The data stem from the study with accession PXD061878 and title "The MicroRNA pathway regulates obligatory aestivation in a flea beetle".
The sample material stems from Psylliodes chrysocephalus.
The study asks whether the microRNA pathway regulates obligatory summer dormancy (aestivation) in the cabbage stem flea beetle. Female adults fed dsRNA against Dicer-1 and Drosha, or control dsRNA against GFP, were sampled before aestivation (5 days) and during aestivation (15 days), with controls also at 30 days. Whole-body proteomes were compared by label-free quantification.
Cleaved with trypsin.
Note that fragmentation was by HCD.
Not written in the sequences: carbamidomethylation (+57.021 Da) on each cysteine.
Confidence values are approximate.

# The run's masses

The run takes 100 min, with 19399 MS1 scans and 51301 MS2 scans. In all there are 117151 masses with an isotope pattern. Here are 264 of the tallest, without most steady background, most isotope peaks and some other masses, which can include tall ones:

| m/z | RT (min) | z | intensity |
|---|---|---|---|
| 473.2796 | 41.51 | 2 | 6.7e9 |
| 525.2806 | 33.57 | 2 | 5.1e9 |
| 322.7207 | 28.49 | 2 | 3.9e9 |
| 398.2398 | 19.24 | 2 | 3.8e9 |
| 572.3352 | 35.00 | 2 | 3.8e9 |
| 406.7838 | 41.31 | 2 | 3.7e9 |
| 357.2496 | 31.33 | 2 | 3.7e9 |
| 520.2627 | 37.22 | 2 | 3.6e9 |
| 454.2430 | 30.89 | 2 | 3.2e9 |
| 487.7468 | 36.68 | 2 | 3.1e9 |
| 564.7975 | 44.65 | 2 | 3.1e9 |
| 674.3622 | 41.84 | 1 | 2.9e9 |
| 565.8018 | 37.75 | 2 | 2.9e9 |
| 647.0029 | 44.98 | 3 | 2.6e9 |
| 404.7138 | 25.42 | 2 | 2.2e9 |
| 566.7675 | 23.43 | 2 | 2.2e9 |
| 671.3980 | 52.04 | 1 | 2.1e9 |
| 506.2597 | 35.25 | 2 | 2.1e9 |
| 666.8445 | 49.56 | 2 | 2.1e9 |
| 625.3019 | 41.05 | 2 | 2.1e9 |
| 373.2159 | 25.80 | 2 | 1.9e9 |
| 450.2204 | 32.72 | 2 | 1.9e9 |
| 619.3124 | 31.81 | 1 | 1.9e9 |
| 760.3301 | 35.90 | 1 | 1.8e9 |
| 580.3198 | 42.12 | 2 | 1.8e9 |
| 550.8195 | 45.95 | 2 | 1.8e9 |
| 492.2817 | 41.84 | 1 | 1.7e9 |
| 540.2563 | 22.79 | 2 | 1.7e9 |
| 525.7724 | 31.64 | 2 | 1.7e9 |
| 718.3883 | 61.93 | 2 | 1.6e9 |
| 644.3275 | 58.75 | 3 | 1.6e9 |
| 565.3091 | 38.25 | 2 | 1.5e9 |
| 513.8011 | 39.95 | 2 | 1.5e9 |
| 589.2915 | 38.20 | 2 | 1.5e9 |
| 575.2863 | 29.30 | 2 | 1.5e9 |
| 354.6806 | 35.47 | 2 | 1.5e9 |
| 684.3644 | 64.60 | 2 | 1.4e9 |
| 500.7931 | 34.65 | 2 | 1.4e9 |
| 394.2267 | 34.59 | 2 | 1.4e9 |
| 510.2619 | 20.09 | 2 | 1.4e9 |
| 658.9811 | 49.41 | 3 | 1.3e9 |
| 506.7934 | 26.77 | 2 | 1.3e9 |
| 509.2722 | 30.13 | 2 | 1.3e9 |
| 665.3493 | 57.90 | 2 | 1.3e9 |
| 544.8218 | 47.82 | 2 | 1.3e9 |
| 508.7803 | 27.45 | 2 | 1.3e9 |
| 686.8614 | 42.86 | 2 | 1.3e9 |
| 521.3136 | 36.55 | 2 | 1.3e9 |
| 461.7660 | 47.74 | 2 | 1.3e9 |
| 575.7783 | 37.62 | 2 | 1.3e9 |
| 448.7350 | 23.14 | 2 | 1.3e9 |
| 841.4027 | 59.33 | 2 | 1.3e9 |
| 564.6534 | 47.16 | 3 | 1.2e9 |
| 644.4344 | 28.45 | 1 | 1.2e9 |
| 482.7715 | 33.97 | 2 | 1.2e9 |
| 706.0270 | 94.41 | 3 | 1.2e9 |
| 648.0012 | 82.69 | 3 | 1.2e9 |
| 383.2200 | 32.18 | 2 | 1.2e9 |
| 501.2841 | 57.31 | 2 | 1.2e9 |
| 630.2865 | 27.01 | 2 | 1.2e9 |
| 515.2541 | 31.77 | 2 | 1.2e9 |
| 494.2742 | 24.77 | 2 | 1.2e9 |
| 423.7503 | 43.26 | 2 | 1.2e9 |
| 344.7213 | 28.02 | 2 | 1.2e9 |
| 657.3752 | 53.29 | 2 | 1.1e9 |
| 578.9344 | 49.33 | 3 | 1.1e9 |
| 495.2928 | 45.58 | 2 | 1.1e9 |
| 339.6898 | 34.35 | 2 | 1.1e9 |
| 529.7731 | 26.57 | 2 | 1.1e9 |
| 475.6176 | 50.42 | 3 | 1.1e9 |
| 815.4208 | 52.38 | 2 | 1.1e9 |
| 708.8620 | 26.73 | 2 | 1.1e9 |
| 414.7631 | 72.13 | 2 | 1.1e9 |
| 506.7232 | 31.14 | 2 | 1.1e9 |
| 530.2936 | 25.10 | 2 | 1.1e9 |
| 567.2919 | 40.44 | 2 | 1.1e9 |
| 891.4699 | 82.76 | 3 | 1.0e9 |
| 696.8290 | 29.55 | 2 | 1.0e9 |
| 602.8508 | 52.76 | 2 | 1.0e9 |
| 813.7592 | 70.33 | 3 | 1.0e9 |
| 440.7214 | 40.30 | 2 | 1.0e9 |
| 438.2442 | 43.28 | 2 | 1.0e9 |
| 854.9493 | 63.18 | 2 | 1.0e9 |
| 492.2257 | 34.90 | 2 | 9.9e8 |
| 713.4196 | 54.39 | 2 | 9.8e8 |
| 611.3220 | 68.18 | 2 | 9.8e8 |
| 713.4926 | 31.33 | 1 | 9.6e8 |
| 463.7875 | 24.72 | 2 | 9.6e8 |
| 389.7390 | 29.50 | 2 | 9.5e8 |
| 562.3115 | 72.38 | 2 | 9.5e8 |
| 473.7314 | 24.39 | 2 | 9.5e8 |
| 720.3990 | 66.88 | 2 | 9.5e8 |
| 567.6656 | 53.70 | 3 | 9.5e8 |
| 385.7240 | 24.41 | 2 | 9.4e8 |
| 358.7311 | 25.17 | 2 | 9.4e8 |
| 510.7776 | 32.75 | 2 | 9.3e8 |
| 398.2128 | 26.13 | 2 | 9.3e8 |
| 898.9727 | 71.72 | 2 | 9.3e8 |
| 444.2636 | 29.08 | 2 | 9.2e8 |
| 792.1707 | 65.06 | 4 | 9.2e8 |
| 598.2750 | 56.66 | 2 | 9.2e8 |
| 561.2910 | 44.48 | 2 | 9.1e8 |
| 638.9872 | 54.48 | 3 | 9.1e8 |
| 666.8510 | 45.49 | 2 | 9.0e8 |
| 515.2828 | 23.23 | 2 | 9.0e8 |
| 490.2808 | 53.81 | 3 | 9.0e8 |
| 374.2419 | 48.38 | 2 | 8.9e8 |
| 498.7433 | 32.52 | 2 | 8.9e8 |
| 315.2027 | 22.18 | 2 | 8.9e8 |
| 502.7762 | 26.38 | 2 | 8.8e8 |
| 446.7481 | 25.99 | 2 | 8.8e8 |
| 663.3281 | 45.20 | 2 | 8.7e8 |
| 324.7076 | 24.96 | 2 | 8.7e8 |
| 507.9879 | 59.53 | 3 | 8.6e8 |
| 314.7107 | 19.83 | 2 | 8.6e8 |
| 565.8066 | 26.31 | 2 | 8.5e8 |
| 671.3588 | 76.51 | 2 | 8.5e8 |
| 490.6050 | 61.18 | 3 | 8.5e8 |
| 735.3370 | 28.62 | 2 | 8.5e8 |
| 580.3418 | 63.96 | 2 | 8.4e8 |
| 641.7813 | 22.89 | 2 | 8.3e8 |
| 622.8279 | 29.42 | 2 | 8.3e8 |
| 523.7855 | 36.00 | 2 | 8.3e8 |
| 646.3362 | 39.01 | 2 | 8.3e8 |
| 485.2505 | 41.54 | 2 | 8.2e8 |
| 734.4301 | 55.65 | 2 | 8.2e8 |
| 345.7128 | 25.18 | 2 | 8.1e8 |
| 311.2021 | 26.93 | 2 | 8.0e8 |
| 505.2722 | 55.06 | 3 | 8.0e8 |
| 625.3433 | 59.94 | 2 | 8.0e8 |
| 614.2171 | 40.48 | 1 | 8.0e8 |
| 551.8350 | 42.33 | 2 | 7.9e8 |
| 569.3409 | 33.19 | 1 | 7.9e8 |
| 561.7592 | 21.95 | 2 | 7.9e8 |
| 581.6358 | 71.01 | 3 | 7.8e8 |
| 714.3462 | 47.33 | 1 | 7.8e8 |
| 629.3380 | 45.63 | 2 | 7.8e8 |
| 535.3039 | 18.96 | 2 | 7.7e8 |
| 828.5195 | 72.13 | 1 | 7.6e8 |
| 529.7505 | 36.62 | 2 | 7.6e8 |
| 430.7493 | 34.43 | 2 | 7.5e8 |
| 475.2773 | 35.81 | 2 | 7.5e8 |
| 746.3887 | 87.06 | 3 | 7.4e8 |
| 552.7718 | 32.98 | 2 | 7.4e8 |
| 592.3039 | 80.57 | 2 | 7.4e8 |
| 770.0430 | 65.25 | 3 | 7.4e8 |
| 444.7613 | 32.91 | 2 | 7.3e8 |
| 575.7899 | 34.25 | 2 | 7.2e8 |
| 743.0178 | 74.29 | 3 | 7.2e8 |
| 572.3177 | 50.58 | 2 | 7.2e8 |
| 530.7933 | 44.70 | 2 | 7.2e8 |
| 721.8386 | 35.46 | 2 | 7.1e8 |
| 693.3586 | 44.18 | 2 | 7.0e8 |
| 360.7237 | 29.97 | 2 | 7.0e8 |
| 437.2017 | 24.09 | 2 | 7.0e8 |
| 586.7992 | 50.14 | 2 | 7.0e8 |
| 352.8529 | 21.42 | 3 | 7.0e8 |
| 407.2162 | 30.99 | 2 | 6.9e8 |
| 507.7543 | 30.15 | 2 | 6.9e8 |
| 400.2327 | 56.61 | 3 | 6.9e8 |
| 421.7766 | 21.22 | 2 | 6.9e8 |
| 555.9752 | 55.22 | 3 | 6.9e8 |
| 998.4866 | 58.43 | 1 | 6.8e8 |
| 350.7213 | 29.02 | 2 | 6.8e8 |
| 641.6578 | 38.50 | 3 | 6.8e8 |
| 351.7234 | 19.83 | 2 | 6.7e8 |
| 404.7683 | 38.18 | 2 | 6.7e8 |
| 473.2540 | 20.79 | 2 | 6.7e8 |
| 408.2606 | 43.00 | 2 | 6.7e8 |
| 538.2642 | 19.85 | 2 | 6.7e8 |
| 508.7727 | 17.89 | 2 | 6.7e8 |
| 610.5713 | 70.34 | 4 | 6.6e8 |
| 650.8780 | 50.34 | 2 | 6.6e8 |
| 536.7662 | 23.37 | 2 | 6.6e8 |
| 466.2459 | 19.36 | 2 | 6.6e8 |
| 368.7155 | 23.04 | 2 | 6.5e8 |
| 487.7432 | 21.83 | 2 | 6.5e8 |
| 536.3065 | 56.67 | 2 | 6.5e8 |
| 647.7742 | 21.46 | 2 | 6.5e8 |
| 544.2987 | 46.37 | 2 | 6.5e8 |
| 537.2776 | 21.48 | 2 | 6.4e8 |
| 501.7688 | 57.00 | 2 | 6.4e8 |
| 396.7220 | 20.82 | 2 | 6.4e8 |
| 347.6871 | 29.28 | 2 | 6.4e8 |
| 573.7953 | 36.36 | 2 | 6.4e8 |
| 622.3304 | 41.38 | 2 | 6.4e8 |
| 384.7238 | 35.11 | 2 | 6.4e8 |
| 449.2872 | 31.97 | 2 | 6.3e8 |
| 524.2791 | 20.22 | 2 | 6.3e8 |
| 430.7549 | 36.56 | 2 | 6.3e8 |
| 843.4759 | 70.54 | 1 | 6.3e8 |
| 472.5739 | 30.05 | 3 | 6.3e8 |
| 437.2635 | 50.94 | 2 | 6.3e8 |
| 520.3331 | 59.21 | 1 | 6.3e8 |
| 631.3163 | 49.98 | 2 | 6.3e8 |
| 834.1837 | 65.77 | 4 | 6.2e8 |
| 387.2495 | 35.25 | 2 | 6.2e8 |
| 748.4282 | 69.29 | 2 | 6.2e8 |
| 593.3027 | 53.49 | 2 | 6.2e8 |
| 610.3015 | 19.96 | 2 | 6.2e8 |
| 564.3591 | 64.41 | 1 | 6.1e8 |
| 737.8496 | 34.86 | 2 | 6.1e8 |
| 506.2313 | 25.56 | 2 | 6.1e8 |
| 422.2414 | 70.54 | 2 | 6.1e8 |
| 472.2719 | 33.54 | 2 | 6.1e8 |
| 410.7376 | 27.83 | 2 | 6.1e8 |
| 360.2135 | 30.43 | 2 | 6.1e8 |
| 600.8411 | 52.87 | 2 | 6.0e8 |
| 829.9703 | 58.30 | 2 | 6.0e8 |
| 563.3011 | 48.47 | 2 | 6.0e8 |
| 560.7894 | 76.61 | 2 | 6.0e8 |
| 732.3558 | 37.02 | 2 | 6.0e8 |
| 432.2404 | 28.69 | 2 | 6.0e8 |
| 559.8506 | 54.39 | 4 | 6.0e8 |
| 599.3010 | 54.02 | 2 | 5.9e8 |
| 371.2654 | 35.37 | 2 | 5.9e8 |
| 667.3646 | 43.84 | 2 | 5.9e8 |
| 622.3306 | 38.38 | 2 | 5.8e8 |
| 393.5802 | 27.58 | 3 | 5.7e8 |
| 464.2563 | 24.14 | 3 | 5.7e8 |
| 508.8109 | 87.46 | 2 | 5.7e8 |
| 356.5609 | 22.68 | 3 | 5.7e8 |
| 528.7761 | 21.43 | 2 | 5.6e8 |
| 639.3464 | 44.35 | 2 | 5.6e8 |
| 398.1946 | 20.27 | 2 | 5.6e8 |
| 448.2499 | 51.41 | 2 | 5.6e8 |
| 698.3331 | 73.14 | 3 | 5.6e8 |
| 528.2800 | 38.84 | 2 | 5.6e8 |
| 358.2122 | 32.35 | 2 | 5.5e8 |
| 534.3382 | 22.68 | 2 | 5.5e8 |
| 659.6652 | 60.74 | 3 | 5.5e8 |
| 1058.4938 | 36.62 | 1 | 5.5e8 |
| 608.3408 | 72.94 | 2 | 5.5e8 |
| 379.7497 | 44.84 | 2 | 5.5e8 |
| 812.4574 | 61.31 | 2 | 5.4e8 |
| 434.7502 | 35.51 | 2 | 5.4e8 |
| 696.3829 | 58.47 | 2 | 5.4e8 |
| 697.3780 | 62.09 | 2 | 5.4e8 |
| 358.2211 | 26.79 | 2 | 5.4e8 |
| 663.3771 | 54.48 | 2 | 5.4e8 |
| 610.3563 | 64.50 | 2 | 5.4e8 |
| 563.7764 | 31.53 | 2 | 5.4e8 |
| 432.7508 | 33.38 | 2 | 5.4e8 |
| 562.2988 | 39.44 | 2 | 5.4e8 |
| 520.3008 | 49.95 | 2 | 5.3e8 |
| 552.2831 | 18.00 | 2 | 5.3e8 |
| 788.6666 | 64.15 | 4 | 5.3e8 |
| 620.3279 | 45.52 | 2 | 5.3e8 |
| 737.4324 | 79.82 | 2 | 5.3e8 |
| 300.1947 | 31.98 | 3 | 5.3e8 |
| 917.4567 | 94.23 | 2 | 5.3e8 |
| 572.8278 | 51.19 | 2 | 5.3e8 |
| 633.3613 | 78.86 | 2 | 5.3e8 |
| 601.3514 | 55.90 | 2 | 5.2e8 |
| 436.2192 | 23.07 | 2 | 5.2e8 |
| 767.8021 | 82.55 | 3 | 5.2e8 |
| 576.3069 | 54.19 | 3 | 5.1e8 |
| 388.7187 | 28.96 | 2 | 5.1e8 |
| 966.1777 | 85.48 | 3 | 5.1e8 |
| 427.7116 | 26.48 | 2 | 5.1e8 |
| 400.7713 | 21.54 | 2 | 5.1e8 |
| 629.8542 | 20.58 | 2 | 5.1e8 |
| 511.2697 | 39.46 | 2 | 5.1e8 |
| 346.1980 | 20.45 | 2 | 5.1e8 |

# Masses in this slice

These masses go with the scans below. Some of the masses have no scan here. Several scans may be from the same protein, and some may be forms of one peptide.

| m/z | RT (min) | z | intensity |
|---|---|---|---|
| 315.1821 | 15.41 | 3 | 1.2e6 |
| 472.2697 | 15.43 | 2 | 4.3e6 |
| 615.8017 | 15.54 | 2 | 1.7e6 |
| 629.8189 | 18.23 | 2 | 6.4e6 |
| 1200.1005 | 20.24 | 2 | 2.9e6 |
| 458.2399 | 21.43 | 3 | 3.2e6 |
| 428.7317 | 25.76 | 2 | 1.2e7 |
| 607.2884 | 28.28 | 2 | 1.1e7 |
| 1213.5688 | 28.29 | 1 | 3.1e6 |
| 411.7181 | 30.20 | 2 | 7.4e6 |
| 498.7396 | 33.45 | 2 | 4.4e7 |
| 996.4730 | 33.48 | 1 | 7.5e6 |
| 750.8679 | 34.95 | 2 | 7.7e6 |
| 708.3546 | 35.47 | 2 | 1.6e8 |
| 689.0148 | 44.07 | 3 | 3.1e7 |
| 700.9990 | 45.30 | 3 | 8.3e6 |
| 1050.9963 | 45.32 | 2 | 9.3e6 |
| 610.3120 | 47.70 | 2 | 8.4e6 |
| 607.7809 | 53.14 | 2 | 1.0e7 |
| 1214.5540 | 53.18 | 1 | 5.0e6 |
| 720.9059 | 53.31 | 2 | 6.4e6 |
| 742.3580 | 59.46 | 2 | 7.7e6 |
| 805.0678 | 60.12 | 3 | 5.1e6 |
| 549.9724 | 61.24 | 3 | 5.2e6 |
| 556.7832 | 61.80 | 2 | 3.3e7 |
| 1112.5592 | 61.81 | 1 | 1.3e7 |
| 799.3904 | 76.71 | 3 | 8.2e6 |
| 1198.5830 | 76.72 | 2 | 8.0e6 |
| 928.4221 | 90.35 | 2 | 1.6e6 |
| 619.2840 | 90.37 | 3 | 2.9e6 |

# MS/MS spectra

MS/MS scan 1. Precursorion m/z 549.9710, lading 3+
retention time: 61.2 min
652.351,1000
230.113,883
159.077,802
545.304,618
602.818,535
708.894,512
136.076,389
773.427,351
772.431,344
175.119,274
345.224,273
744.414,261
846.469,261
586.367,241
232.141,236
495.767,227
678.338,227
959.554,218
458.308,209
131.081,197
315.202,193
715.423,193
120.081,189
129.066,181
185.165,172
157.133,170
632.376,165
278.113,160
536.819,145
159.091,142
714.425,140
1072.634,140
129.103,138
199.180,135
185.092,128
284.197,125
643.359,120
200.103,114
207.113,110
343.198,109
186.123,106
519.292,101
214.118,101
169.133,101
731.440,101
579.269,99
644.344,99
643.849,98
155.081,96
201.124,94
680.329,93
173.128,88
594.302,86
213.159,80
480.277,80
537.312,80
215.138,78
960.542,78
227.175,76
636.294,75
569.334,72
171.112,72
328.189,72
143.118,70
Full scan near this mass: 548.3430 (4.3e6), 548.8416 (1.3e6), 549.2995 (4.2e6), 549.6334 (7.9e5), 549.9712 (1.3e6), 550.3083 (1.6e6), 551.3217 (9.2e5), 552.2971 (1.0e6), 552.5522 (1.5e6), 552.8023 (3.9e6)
Assignments:
136.08: Y immonium
175.12: y1
846.47: y7
959.55: y8
129.07: b2
632.38: y5
536.82: y9^2+
714.43: y6-NH3
1072.63: y9
200.10: b3
519.29: y4
731.44: y6
480.28: y8^2+
Sequence: AGAYNVLLDVLDTKR - probable
Protein: Armadillo repeat-containing protein 6 (PSYICH_LOCUS8215, A0A9P0CWU3)

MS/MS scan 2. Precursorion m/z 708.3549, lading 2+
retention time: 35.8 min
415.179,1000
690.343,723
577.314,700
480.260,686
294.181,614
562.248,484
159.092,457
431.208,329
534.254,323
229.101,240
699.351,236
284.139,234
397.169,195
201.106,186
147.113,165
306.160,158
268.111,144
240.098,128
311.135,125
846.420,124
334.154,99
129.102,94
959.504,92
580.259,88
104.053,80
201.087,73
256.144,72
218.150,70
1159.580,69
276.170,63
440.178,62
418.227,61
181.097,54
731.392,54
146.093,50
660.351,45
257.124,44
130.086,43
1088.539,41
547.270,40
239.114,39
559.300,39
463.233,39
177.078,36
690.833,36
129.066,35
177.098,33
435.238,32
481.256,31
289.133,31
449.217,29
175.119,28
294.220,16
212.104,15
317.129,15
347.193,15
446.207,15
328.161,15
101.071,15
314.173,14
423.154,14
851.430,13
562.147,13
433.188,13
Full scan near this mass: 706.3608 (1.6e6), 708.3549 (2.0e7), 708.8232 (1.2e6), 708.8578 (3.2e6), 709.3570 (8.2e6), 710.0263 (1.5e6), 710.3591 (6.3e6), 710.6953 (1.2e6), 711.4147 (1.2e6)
Assignments:
480.26: y9^2+
699.35: precursor-H2O^2+
147.11: y1
240.10: b2-NH3
311.14: b3-NH3
846.42: y8
129.10: y1-H2O
959.50: y9
218.15: y2
1159.58: y11
440.18: b4-NH3
418.23: y4
731.39: y7
660.35: y6
257.12: b2
130.09: y1-NH3
1088.54: y10
547.27: y5
239.11: b2-H2O
347.19: y3
328.16: b3
101.07: a1
314.17: int AEL
851.43: b8-H2O
Sequence: QQAELDALEAEAK - confident
Protein: Uncharacterized protein (PSYICH_LOCUS8518, A0A9P0GG61)

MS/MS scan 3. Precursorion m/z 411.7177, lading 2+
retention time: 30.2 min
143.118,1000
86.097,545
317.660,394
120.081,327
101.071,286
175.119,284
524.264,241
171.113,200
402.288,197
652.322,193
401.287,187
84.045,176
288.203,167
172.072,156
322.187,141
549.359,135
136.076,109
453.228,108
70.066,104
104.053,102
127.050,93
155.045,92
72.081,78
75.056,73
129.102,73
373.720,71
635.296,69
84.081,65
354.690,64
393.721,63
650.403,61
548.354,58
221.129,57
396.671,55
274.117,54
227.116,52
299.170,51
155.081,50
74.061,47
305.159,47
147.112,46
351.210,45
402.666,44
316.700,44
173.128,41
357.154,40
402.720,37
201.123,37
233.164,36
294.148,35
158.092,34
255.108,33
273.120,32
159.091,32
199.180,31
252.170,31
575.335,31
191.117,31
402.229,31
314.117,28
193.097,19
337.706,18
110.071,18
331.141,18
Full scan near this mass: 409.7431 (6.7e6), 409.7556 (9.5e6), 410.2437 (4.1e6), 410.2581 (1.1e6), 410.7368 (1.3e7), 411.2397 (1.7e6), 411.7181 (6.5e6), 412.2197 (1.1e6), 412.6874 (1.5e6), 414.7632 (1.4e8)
Assignments:
143.12: a2
86.10: L/I immonium
120.08: F immonium
101.07: Q immonium
175.12: y1
524.26: y4
171.11: b2
652.32: y5
84.05: Q-NH3 immonium
322.19: y2
453.23: y3
104.05: M immonium
635.30: y5-NH3
299.17: b3
305.16: y2-NH3
158.09: y1-NH3
331.14: int QAM
Sequence: GIQAMFR - confident
Protein: Armadillo repeat-containing protein 6 (PSYICH_LOCUS8215, A0A9P0CWU3)

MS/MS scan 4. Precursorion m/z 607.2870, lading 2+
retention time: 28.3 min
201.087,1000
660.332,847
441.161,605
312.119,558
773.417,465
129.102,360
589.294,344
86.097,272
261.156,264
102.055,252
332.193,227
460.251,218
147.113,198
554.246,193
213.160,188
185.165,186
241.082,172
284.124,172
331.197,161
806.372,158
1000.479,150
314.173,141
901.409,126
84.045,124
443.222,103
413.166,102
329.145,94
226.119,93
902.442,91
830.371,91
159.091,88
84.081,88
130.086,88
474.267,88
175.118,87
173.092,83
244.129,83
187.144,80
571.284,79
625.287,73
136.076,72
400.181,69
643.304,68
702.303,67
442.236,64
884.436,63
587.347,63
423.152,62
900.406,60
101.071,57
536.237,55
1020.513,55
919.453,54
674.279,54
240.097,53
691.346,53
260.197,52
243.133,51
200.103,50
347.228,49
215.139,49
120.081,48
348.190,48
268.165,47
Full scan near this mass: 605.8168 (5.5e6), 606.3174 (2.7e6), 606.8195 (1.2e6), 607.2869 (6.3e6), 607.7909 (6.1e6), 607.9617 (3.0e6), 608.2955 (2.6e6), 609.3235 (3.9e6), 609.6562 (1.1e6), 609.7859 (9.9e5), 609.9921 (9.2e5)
Assignments:
201.09: int EA
660.33: y6
441.16: b4
312.12: b3
773.42: y7
129.10: y1-H2O
589.29: y5
86.10: L/I immonium
261.16: y2
102.06: E immonium
332.19: y3
460.25: y4
147.11: y1
554.25: b5
241.08: b2
284.12: a3
314.17: int AEL
84.05: a1
443.22: y4-NH3
413.17: a4
329.15: int AEQ
84.08: K-NH3 immonium
130.09: y1-NH3
173.09: int EA-CO
244.13: y2-NH3
571.28: y5-H2O
625.29: b6
400.18: int AEQA
643.30: y6-NH3
423.15: b4-H2O
101.07: Q immonium
536.24: b5-H2O
243.13: int EL
200.10: int QA
215.14: int EL-CO
Sequence: (-17.03)-QEAELAEQANK - confident
Protein: Uncharacterized protein (PSYICH_LOCUS8518, A0A9P0GG61)

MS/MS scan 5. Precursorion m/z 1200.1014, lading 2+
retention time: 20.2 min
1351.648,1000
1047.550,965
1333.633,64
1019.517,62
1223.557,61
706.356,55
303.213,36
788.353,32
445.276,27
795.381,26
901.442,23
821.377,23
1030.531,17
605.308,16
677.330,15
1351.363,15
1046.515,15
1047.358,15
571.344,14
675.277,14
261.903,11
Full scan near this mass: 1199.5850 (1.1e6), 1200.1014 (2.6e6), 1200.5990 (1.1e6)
Assignments: no assignments
Sequence: no confident match

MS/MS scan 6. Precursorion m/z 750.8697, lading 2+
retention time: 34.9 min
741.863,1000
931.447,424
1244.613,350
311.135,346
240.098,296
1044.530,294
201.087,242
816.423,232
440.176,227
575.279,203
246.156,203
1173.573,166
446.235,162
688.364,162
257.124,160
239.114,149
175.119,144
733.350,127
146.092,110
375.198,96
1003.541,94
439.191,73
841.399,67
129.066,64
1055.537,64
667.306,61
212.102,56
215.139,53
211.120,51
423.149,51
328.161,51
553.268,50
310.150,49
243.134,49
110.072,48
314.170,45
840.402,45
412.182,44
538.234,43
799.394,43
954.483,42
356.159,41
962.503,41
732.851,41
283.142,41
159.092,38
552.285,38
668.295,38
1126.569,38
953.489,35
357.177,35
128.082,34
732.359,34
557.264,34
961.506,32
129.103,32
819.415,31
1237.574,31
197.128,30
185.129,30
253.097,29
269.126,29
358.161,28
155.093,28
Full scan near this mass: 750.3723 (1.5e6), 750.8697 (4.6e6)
Assignments:
741.86: precursor-H2O^2+
931.45: y8
1244.61: y11
311.14: b3-NH3
240.10: b2-NH3
1044.53: y9
201.09: int AE
816.42: y7
440.18: b4-NH3
575.28: y5
246.16: y2
1173.57: y10
446.24: y4
688.36: y6
257.12: b2
239.11: b2-H2O
175.12: y1
375.20: y3
439.19: b4-H2O
667.31: b6-H2O
215.14: int EL-CO
328.16: b3
310.15: b3-H2O
243.13: int EL
314.17: int AEL
799.39: y7-NH3
357.18: int LDQ
557.26: y5-H2O
1237.57: b11-H2O
358.16: int ELD
Sequence: QQAELDQLEAEAR - confident
Protein: Uncharacterized protein (PSYICH_LOCUS8518, A0A9P0GG61)

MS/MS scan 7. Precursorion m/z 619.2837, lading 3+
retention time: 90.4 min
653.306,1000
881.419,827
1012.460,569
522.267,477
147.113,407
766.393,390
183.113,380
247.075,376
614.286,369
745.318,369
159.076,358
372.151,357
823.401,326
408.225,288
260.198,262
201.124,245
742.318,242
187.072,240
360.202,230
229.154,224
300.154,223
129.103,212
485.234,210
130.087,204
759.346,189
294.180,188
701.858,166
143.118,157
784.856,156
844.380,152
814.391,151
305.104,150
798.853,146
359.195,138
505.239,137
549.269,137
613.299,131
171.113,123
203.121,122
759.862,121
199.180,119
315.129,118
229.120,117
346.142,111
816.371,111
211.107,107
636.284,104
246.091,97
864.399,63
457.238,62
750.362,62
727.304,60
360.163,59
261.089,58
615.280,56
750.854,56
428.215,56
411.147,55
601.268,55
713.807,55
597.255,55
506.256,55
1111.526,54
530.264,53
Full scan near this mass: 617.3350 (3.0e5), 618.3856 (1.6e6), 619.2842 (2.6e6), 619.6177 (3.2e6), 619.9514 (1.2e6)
Assignments:
653.31: y5
881.42: y7
1012.46: y8
522.27: y4
147.11: y1
766.39: y6
247.08: int MD
745.32: b7
159.08: a2
372.15: b4
408.23: y3
201.12: int DI-CO
187.07: b2
300.15: int GIE
129.10: y1-H2O
485.23: b5
130.09: y1-NH3
294.18: y2
143.12: int GI-CO
844.38: b8
505.24: y4-NH3
171.11: int GI
315.13: b3
229.12: int DI
346.14: int VMD
636.28: y5-NH3
246.09: int MN
864.40: y7-NH3
457.24: a5
727.30: b7-H2O
261.09: int EM
428.22: int QGIE
597.26: b6-NH3
1111.53: y9
Sequence: DAQGIEMVMDIMNNFK - confident
Protein: Armadillo repeat-containing protein 6 (PSYICH_LOCUS8215, A0A9P0CWU3)

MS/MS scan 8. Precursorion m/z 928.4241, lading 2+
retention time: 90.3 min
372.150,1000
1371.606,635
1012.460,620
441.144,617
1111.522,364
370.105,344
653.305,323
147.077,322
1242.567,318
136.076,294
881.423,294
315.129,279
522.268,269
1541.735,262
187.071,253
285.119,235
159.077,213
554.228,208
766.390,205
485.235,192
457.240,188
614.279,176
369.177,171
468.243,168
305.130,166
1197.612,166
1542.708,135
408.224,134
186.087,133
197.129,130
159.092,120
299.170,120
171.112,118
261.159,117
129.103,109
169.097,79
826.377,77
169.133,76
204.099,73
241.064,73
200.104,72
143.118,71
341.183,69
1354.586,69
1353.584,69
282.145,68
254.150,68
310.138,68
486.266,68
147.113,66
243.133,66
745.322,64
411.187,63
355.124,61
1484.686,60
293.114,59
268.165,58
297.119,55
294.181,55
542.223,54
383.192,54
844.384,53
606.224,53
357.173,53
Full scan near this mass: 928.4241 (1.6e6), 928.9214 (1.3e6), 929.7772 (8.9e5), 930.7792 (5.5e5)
Same neutral mass as scan 7, in a different charge state and at about the same time. The peaks in common include scan 7's y2, y3, y4, y5, y6, y7, y8 and y9.
Assignments:
372.15: b4
1371.61: y11
1012.46: y8
1111.52: y9
653.31: y5
1242.57: y10
881.42: y7
315.13: b3
522.27: y4
1541.74: y13
187.07: b2
159.08: a2
766.39: y6
485.24: b5
457.24: a5
614.28: b6
408.22: y3
186.09: int QG
299.17: int QGI
171.11: int GI
129.10: y1-H2O
826.38: b8-H2O
200.10: int AQ
143.12: int GI-CO
1354.59: y11-NH3
1353.58: y11-H2O
147.11: y1
243.13: int IE
745.32: b7
355.12: b4-NH3
1484.69: y12
297.12: b3-H2O
294.18: y2
844.38: b8
Sequence: DAQGIEMVMDIMNNFK - confident
Protein: Armadillo repeat-containing protein 6 (PSYICH_LOCUS8215, A0A9P0CWU3)

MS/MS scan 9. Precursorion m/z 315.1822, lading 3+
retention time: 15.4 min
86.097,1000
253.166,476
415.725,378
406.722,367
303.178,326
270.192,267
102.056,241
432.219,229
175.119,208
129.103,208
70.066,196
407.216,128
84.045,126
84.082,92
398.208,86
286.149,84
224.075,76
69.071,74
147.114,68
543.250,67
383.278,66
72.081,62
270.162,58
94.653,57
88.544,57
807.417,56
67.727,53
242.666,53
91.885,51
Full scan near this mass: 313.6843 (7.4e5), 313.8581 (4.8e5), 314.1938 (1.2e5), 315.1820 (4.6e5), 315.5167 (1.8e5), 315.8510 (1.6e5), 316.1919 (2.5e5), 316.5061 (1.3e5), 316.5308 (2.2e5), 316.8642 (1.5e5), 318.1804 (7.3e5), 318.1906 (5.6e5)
Assignments:
86.10: L/I immonium
253.17: b2-NH3
415.73: y6^2+
406.72: y6-H2O^2+
303.18: y2
270.19: b2
102.06: E immonium
432.22: y3
175.12: y1
407.22: y6-NH3^2+
84.05: E-H2O immonium
286.15: y2-NH3
543.25: y4-H2O
383.28: b3
Sequence: IRLEEQR - confident
Protein: Uncharacterized protein (PSYICH_LOCUS8518, A0A9P0GG61)

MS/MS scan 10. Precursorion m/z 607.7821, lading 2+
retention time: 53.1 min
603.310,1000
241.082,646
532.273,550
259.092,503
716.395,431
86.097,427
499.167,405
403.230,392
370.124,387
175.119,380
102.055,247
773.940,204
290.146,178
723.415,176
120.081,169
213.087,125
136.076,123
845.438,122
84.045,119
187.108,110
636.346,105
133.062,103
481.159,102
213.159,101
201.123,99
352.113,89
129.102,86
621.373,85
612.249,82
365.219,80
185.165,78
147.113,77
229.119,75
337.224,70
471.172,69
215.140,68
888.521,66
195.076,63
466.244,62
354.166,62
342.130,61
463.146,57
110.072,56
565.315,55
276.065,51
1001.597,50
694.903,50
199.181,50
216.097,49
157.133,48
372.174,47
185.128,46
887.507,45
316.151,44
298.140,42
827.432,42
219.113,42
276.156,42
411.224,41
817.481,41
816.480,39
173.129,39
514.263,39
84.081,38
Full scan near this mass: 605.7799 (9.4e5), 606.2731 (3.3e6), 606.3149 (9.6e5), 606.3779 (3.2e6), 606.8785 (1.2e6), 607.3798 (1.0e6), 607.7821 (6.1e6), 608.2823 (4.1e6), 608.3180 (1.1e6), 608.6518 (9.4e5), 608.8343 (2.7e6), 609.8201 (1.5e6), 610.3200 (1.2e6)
Assignments:
603.31: y5
241.08: b2
532.27: y4
259.09: int EE
716.40: y6
86.10: L/I immonium
499.17: b4
403.23: y3
370.12: b3
175.12: y1
102.06: E immonium
290.15: y2
213.09: a2
845.44: y7
84.05: a1
481.16: b4-H2O
201.12: int LD-CO
352.11: b3-H2O
612.25: b5
229.12: int LD
471.17: a4
354.17: int EEL-H2O
342.13: a3
157.13: int LA-CO
372.17: int EEL
185.13: int LA
827.43: y7-H2O
514.26: y4-H2O
Sequence: (-17.03)-QEEELAELDR - confident
Protein: Uncharacterized protein (PSYICH_LOCUS8518, A0A9P0GG61)

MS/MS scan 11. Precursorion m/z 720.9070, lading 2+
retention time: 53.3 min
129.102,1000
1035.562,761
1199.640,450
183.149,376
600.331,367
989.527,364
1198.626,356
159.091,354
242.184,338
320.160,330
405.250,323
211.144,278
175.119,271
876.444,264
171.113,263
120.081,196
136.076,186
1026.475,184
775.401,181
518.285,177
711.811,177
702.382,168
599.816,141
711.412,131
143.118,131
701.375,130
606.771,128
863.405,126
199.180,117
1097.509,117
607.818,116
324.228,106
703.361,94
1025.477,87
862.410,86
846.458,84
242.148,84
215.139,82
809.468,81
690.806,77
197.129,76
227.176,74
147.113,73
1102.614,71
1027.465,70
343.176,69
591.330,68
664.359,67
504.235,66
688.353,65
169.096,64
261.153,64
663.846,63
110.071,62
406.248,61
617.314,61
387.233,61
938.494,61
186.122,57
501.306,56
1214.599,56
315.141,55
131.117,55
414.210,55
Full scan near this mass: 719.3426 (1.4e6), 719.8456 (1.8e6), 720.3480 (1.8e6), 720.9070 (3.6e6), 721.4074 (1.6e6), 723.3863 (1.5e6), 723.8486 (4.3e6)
Assignments:
129.10: y1-H2O
1199.64: y11
600.33: y11^2+
989.53: y9
876.44: y8
171.11: b2
775.40: y7
143.12: a2
324.23: int PIL
242.15: b3
147.11: y1
1102.61: y10
591.33: y11-H2O^2+
504.24: y4
688.35: y6
261.15: y2
617.31: y5
Sequence: GLAPILTSALNENK - confident
Protein: Armadillo repeat-containing protein 6 (PSYICH_LOCUS8215, A0A9P0CWU3)

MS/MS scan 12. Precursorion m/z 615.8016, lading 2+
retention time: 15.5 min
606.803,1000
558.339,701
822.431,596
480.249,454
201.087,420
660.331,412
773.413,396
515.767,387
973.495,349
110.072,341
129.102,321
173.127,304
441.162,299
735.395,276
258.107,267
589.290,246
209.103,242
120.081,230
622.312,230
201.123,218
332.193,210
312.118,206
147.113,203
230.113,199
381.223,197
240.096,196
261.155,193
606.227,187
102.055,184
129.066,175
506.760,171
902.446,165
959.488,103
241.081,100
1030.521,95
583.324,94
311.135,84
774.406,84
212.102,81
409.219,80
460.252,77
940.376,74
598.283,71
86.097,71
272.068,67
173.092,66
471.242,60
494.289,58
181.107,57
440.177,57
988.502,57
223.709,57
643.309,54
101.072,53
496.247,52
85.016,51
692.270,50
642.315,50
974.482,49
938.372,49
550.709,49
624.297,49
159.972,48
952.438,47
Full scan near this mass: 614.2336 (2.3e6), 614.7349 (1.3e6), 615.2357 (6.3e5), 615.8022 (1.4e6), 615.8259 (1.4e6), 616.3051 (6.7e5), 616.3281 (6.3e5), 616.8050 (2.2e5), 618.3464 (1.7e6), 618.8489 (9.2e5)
Relative to scan 4, this peptide measures about 17.03 Da heavier. The peaks in common include scan 4's y1, y2, y3, y4, y5, y6 and y7. Shifted by that mass: that scan's b2 to 258.11, b6 to 642.32.
Assignments:
606.80: precursor-H2O^2+
201.09: int EA
660.33: y6
773.41: y7
973.50: y9
129.10: y1-H2O
441.16: b4-NH3
258.11: b2
589.29: y5
332.19: y3
312.12: b3-NH3
147.11: y1
230.11: a2
240.10: b2-H2O
261.16: y2
102.06: E immonium
902.45: y8
241.08: b2-NH3
311.14: b3-H2O
460.25: y4
86.10: L/I immonium
173.09: int EA-CO
440.18: b4-H2O
643.31: y6-NH3
101.07: a1
642.32: b6
624.30: b6-H2O
952.44: b9-H2O
Sequence: QEAELAEQANK - confident
Protein: Uncharacterized protein (PSYICH_LOCUS8518, A0A9P0GG61)

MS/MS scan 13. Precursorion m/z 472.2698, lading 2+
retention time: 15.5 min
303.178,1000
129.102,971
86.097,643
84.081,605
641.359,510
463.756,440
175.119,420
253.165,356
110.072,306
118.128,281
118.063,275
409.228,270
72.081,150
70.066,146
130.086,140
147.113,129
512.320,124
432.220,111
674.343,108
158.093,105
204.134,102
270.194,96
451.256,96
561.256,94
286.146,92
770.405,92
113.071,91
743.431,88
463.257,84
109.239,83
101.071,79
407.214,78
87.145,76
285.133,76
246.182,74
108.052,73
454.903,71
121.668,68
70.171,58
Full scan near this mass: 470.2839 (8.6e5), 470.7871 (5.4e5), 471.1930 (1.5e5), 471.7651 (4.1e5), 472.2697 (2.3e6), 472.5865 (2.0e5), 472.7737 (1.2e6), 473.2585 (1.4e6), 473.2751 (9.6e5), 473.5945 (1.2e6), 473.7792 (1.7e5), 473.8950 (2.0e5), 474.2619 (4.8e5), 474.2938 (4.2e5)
Same neutral mass as scan 9, at another charge and at about the same time. Recurring here: that scan's b2, y1, y2 and y3.
Assignments:
303.18: y2
86.10: L/I immonium
641.36: b5
463.76: precursor-NH3^2+
175.12: y1
253.17: b2-NH3
512.32: b4
432.22: y3
674.34: y5
158.09: y1-NH3
270.19: b2
561.26: y4
286.15: y2-NH3
463.26: precursor-H2O^2+
101.07: Q immonium
407.21: y6-NH3^2+
Sequence: IRLEEQR - confident
Protein: Uncharacterized protein (PSYICH_LOCUS8518, A0A9P0GG61)

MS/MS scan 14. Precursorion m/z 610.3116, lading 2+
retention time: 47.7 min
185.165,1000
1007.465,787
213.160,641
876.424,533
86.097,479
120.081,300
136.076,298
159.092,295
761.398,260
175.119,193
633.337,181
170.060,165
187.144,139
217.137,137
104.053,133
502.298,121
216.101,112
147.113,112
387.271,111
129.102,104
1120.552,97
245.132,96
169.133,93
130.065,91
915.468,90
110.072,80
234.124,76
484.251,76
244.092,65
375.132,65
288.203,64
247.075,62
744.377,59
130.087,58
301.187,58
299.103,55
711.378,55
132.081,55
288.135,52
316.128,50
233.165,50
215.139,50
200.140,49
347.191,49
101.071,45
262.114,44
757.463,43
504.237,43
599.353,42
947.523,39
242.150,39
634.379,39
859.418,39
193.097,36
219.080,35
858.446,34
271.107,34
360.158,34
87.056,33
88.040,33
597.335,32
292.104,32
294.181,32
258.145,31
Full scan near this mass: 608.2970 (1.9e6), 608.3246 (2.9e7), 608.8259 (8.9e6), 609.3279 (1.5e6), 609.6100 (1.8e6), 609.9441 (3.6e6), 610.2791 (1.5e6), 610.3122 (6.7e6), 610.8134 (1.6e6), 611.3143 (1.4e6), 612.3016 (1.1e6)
Assignments:
185.17: a2
1007.47: y8
213.16: b2
876.42: y7
86.10: L/I immonium
761.40: y6
175.12: y1
633.34: y5
217.14: int LM-CO
104.05: M immonium
502.30: y4
387.27: y3
1120.55: y9
245.13: int LM
244.09: int DQ
375.13: int MDQ
288.20: y2
247.08: int MD
744.38: y6-NH3
101.07: Q immonium
504.24: y8^2+
219.08: int MD-CO
360.16: int LMD
88.04: D immonium
Sequence: VLMDQMDVIR - confident
Protein: Armadillo repeat-containing protein 6 (PSYICH_LOCUS8215, A0A9P0CWU3)

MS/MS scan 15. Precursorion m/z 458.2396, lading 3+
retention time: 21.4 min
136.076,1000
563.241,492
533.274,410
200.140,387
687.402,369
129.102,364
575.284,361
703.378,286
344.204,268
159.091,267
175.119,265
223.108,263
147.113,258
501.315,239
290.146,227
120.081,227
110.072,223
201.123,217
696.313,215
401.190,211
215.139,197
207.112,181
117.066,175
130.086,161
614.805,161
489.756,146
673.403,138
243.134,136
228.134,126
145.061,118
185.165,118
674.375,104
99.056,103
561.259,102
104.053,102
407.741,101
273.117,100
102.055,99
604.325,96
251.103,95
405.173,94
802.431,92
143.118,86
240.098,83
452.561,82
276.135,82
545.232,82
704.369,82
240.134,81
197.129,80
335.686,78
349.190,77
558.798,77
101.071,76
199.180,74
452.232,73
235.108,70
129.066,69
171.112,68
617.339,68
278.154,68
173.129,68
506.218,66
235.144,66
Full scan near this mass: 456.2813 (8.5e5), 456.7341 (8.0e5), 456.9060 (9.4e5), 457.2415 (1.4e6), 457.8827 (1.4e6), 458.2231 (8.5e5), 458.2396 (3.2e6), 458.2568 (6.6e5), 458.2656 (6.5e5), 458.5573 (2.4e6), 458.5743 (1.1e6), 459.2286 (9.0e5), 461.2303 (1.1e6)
Assignments:
129.10: y1-H2O
147.11: y1
130.09: y1-NH3
674.38: y5
102.06: E immonium
240.10: b2-NH3
452.56: precursor-NH3^3+
349.19: y8^3+
558.80: y9^2+
101.07: a1
452.23: precursor-H2O^3+
Sequence: QQAELEELERK - probable
Protein: Uncharacterized protein (PSYICH_LOCUS8518, A0A9P0GG61)

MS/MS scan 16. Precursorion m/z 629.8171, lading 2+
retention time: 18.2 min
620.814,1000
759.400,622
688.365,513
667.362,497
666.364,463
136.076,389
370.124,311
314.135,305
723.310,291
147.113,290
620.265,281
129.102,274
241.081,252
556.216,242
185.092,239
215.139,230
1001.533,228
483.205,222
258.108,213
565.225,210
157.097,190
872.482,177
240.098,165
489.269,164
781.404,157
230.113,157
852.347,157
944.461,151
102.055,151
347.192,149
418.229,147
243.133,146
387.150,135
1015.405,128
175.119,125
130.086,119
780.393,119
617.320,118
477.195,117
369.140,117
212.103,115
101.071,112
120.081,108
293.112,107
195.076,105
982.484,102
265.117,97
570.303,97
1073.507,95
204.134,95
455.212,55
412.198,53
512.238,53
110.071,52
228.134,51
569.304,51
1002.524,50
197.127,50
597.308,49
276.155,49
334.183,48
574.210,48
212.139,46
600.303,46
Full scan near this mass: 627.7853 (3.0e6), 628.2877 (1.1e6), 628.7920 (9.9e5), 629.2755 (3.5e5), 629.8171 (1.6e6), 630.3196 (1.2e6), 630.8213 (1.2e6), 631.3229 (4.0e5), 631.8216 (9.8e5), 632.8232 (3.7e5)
Assignments:
620.81: precursor-H2O^2+
759.40: y8
688.37: y7
370.12: b3-NH3
147.11: y1
129.10: y1-H2O
241.08: b2-NH3
215.14: int EL-CO
1001.53: y10
483.21: b4-NH3
258.11: b2
872.48: y9
240.10: b2-H2O
489.27: y5
230.11: a2
102.06: E immonium
347.19: y3
418.23: y4
243.13: int EL
387.15: b3
130.09: y1-NH3
617.32: y6
369.14: b3-H2O
101.07: a1
276.16: y2
600.30: y6-NH3
Sequence: QEELAAQAAAEK - confident
Protein: Uncharacterized protein (PSYICH_LOCUS8518, A0A9P0GG61)

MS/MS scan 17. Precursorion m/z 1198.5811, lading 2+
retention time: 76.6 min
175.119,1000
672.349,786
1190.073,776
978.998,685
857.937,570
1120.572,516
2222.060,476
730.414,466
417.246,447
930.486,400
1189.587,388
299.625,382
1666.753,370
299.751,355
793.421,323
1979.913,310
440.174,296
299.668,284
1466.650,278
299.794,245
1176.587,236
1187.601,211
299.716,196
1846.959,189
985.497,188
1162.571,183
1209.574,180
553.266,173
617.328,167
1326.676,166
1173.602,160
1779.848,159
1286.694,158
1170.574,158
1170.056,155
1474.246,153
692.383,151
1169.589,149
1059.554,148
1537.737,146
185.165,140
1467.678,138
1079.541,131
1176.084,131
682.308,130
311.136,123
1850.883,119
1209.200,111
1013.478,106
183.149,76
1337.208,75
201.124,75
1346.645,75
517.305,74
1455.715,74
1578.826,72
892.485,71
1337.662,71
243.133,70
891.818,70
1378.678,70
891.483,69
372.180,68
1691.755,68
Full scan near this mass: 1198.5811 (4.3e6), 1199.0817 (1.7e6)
Assignments:
175.12: y1
672.35: y11^2+
1190.07: precursor-NH3^2+
979.00: y16^2+
857.94: y14^2+
2222.06: b19
730.41: y6
417.25: y3
930.49: y8
1189.59: precursor-H2O^2+
1666.75: b14
793.42: y13^2+
1979.91: b17
440.17: b4
1466.65: b12
1187.60: y10
1209.57: b10
553.27: b5
617.33: y5
1326.68: y11-NH3
1779.85: b15
1170.57: y10-NH3
1169.59: y10-H2O
1537.74: b13
682.31: b6
311.14: b3
1850.88: b16
1455.72: y12-NH3
243.13: int EL
372.18: int ELE
Sequence: (-17.03)-QQAELEELERQEAELAELER - confident
Protein: Uncharacterized protein (PSYICH_LOCUS8518, A0A9P0GG61)

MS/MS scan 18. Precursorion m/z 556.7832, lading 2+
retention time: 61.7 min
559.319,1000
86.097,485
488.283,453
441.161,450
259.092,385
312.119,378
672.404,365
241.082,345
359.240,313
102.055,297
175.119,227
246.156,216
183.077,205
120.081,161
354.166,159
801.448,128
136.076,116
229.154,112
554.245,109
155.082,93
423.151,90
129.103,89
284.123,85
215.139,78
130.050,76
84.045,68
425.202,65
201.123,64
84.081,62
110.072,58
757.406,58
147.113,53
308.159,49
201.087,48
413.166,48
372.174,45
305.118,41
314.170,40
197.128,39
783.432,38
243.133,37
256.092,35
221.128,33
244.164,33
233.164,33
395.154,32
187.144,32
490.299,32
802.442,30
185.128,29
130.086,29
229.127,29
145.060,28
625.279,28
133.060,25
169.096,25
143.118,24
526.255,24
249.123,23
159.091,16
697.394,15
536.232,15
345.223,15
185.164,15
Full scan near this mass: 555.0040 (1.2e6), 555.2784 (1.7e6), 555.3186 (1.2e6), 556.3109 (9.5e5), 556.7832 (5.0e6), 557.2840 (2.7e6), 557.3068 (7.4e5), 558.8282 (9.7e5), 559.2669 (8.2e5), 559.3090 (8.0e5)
Assignments:
559.32: y5
86.10: L/I immonium
488.28: y4
441.16: b4
259.09: int EE
312.12: b3
672.40: y6
241.08: int EE-H2O
359.24: y3
102.06: E immonium
175.12: y1
246.16: y2
183.08: b2
354.17: int EEL-H2O
801.45: y7
554.25: b5
155.08: a2
423.15: b4-H2O
284.12: a3
215.14: int EL-CO
84.05: a1
201.09: int AE
413.17: a4
372.17: int EEL
314.17: int ELA
783.43: y7-H2O
243.13: int EL
185.13: int LA
229.13: y2-NH3
625.28: b6
536.23: b5-H2O
Sequence: (-17.03)-QAEELAELAR - confident
Protein: Uncharacterized protein (PSYICH_LOCUS8518, A0A9P0GG61)

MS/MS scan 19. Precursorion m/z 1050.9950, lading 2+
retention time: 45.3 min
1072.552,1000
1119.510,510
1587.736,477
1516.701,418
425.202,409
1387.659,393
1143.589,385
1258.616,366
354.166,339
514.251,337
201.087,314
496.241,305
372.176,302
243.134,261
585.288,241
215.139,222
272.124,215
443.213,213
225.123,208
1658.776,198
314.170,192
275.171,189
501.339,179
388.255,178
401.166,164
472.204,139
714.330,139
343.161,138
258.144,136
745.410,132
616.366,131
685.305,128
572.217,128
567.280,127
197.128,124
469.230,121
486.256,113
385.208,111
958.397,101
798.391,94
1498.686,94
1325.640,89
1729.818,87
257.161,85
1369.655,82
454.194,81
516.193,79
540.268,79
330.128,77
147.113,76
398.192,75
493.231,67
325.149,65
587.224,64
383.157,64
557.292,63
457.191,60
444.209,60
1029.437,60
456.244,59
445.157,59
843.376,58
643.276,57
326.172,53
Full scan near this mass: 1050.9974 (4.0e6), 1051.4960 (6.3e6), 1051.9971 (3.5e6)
Assignments:
1072.55: y9
1587.74: y14
1516.70: y13
425.20: b4-H2O
1387.66: y12
1143.59: y10
1258.62: y11
354.17: b3-H2O
514.25: b5
201.09: int EA
496.24: b5-H2O
372.18: b3
243.13: b2
585.29: b6
215.14: a2
272.12: int EAA
443.21: b4
225.12: b2-H2O
1658.78: y15
314.17: int LEA
275.17: y2
501.34: y4
388.26: y3
401.17: int AAEE
714.33: b7
343.16: int EAAA
258.14: y2-NH3
745.41: y6
616.37: y5
685.31: int PTEEDL
572.22: int PTEED
567.28: b6-H2O
486.26: a5
385.21: int LEAA
958.40: b9
1498.69: y13-H2O
1729.82: y16
257.16: y2-H2O
1369.66: y12-H2O
330.13: int AEE
147.11: y1
557.29: a6
457.19: int PTEE
1029.44: b10
445.16: int AEED
843.38: b8
Sequence: ELEAAAEEDAPTEEDLIQK - confident
Protein: Uncharacterized protein (PSYICH_LOCUS8518, A0A9P0GG61)

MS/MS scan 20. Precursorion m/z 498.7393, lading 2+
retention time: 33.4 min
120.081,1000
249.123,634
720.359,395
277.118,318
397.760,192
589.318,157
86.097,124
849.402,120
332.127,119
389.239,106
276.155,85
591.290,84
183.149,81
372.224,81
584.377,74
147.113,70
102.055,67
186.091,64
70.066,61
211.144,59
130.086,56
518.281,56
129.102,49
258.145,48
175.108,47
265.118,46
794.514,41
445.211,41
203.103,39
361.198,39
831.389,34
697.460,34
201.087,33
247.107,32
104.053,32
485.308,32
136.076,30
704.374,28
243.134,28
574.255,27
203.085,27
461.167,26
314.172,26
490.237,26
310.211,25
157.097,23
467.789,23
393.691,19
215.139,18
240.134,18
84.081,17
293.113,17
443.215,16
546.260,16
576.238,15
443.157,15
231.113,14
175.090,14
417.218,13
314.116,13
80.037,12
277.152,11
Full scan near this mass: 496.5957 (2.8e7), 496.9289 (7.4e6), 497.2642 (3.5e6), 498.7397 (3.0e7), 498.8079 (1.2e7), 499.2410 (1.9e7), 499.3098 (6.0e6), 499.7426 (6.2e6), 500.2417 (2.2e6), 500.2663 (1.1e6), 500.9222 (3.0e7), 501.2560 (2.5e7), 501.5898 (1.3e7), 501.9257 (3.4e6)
Assignments:
120.08: F immonium
249.12: a2
720.36: y6
277.12: b2
589.32: y5
86.10: L/I immonium
849.40: y7
332.13: int EMA
389.24: y3
276.16: y2
147.11: y1
102.06: E immonium
130.09: y1-NH3
518.28: y4
129.10: y1-H2O
258.15: y2-H2O
445.21: int MAEL
831.39: y7-H2O
201.09: int AE
104.05: M immonium
243.13: int EL
203.09: int MA
461.17: int EMAE
314.17: int AEL
215.14: int EL-CO
84.08: K-NH3 immonium
443.22: int AELE
175.09: int MA-CO
314.12: int EMA-H2O
Sequence: FEMAELEK - confident
Protein: Uncharacterized protein (PSYICH_LOCUS8518, A0A9P0GG61)

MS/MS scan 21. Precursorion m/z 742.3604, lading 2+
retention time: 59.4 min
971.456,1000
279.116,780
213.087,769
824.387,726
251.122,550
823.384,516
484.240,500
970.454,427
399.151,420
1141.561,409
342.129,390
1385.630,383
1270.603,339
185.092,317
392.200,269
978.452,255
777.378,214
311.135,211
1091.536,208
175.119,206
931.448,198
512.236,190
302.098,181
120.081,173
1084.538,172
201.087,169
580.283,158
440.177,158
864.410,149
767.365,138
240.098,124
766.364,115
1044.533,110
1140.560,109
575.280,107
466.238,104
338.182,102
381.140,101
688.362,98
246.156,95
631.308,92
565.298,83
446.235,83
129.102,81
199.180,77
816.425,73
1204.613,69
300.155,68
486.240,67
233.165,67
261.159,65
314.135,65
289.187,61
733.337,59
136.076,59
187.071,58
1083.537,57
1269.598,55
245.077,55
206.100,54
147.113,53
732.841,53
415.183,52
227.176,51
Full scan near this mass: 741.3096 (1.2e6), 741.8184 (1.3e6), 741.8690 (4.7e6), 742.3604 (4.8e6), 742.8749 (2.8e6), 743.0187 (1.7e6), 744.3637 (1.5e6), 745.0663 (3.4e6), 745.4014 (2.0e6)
Compared with scan 6, this peptide measures about 17.02 Da lighter. The peaks in common include that scan's y1, y2, y4, y5, y6, y7, y8 and y9. Shifted by that mass: that scan's b3 to 311.14.
Assignments:
311.14: b3
175.12: y1
931.45: y8
440.18: b4
240.10: b2
1044.53: y9
575.28: y5
688.36: y6
246.16: y2
446.24: y4
816.43: y7
Sequence: (-17.03)-QQAELDQLEAEAR - probable
Protein: Uncharacterized protein (PSYICH_LOCUS8518, A0A9P0GG61)

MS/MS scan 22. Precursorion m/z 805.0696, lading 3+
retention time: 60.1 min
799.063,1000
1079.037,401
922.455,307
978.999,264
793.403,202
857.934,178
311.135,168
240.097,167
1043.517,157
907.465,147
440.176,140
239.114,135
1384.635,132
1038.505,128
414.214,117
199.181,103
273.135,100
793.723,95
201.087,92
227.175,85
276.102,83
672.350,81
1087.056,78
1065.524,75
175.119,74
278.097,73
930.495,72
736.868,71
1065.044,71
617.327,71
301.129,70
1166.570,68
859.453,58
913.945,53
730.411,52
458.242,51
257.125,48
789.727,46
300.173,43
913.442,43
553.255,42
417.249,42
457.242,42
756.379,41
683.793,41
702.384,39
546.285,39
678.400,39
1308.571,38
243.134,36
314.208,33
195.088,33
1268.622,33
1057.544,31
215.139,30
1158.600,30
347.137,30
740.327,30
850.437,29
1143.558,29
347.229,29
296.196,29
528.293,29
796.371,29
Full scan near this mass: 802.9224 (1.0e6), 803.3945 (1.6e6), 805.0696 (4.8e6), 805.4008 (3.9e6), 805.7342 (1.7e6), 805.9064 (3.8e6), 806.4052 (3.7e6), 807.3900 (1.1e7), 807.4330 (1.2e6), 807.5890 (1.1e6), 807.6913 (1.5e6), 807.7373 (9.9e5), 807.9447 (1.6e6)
Against scan 17, this peptide measures about 17.04 Da heavier. Recurring here: that scan's y1, y3, y5, y6, y8, y11^2+, y14^2+ and y16^2+.
Assignments:
799.06: precursor-H2O^3+
1079.04: y18^2+
922.46: y15^2+
979.00: y16^2+
857.93: y14^2+
311.14: b3-NH3
240.10: b2-NH3
1043.52: y17^2+
440.18: b4-NH3
239.11: b2-H2O
201.09: int AE
672.35: y11^2+
175.12: y1
930.50: y8
736.87: y12^2+
617.33: y5
859.45: y7
913.95: y15-NH3^2+
730.41: y6
257.13: b2
913.44: y15-H2O^2+
417.25: y3
546.29: y4
243.13: int EL
215.14: int EL-CO
Sequence: QQAELEELERQEAELAELER - confident
Protein: Uncharacterized protein (PSYICH_LOCUS8518, A0A9P0GG61)

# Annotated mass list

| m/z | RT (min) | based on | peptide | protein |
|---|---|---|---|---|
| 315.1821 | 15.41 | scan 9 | IRLEEQR | Uncharacterized protein (A0A9P0GG61) |
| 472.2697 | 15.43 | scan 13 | IRLEEQR | Uncharacterized protein (A0A9P0GG61) |
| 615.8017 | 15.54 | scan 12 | QEAELAEQANK | Uncharacterized protein (A0A9P0GG61) |
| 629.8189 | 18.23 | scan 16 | QEELAAQAAAEK | Uncharacterized protein (A0A9P0GG61) |
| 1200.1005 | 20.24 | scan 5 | no label | - |
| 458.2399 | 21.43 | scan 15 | QQAELEELERK | Uncharacterized protein (A0A9P0GG61) |
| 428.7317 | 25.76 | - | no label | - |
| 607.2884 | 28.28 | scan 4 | (-17.03)-QEAELAEQANK | Uncharacterized protein (A0A9P0GG61) |
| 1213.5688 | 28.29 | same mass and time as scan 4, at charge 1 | (-17.03)-QEAELAEQANK | Uncharacterized protein (A0A9P0GG61) |
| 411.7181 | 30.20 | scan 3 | GIQAMFR | Armadillo repeat-containing protein 6 (A0A9P0CWU3) |
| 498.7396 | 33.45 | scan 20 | FEMAELEK | Uncharacterized protein (A0A9P0GG61) |
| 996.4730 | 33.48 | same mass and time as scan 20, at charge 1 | FEMAELEK | Uncharacterized protein (A0A9P0GG61) |
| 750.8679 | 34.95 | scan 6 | QQAELDQLEAEAR | Uncharacterized protein (A0A9P0GG61) |
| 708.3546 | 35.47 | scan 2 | QQAELDALEAEAK | Uncharacterized protein (A0A9P0GG61) |
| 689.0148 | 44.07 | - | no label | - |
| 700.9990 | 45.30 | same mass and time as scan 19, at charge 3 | ELEAAAEEDAPTEEDLIQK | Uncharacterized protein (A0A9P0GG61) |
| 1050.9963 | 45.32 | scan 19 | ELEAAAEEDAPTEEDLIQK | Uncharacterized protein (A0A9P0GG61) |
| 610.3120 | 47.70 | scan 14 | VLMDQMDVIR | Armadillo repeat-containing protein 6 (A0A9P0CWU3) |
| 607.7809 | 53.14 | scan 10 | (-17.03)-QEEELAELDR | Uncharacterized protein (A0A9P0GG61) |
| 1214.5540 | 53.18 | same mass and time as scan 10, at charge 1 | (-17.03)-QEEELAELDR | Uncharacterized protein (A0A9P0GG61) |
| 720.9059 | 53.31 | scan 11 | GLAPILTSALNENK | Armadillo repeat-containing protein 6 (A0A9P0CWU3) |
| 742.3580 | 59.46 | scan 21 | (-17.03)-QQAELDQLEAEAR | Uncharacterized protein (A0A9P0GG61) |
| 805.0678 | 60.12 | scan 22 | QQAELEELERQEAELAELER | Uncharacterized protein (A0A9P0GG61) |
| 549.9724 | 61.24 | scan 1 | AGAYNVLLDVLDTKR | Armadillo repeat-containing protein 6 (A0A9P0CWU3) |
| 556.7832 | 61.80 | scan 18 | (-17.03)-QAEELAELAR | Uncharacterized protein (A0A9P0GG61) |
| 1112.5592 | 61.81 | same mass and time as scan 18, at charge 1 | (-17.03)-QAEELAELAR | Uncharacterized protein (A0A9P0GG61) |
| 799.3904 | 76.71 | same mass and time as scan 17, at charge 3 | (-17.03)-QQAELEELERQEAELAELER | Uncharacterized protein (A0A9P0GG61) |
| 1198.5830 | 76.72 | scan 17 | (-17.03)-QQAELEELERQEAELAELER | Uncharacterized protein (A0A9P0GG61) |
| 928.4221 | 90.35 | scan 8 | DAQGIEMVMDIMNNFK | Armadillo repeat-containing protein 6 (A0A9P0CWU3) |
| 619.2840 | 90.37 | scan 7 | DAQGIEMVMDIMNNFK | Armadillo repeat-containing protein 6 (A0A9P0CWU3) |

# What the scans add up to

- Scans 1, 3, 7, 8, 11 and 14: 5 peptides of Armadillo repeat-containing protein 6 (PSYICH_LOCUS8215, A0A9P0CWU3). These scans cover residues 79-88, 104-118, 146-152, 279-294 and 324-337 of its 461 residues.
- Scans 2, 4, 6, 9, 10, 12, 13, 15, 16, 17, 18, 19, 20, 21 and 22: 11 peptides of Uncharacterized protein (PSYICH_LOCUS8518, A0A9P0GG61). These scans cover residues 535-546, 603-609, 645-665, 675-695, 732-750, 766-798 and 838-858 of its 888 residues.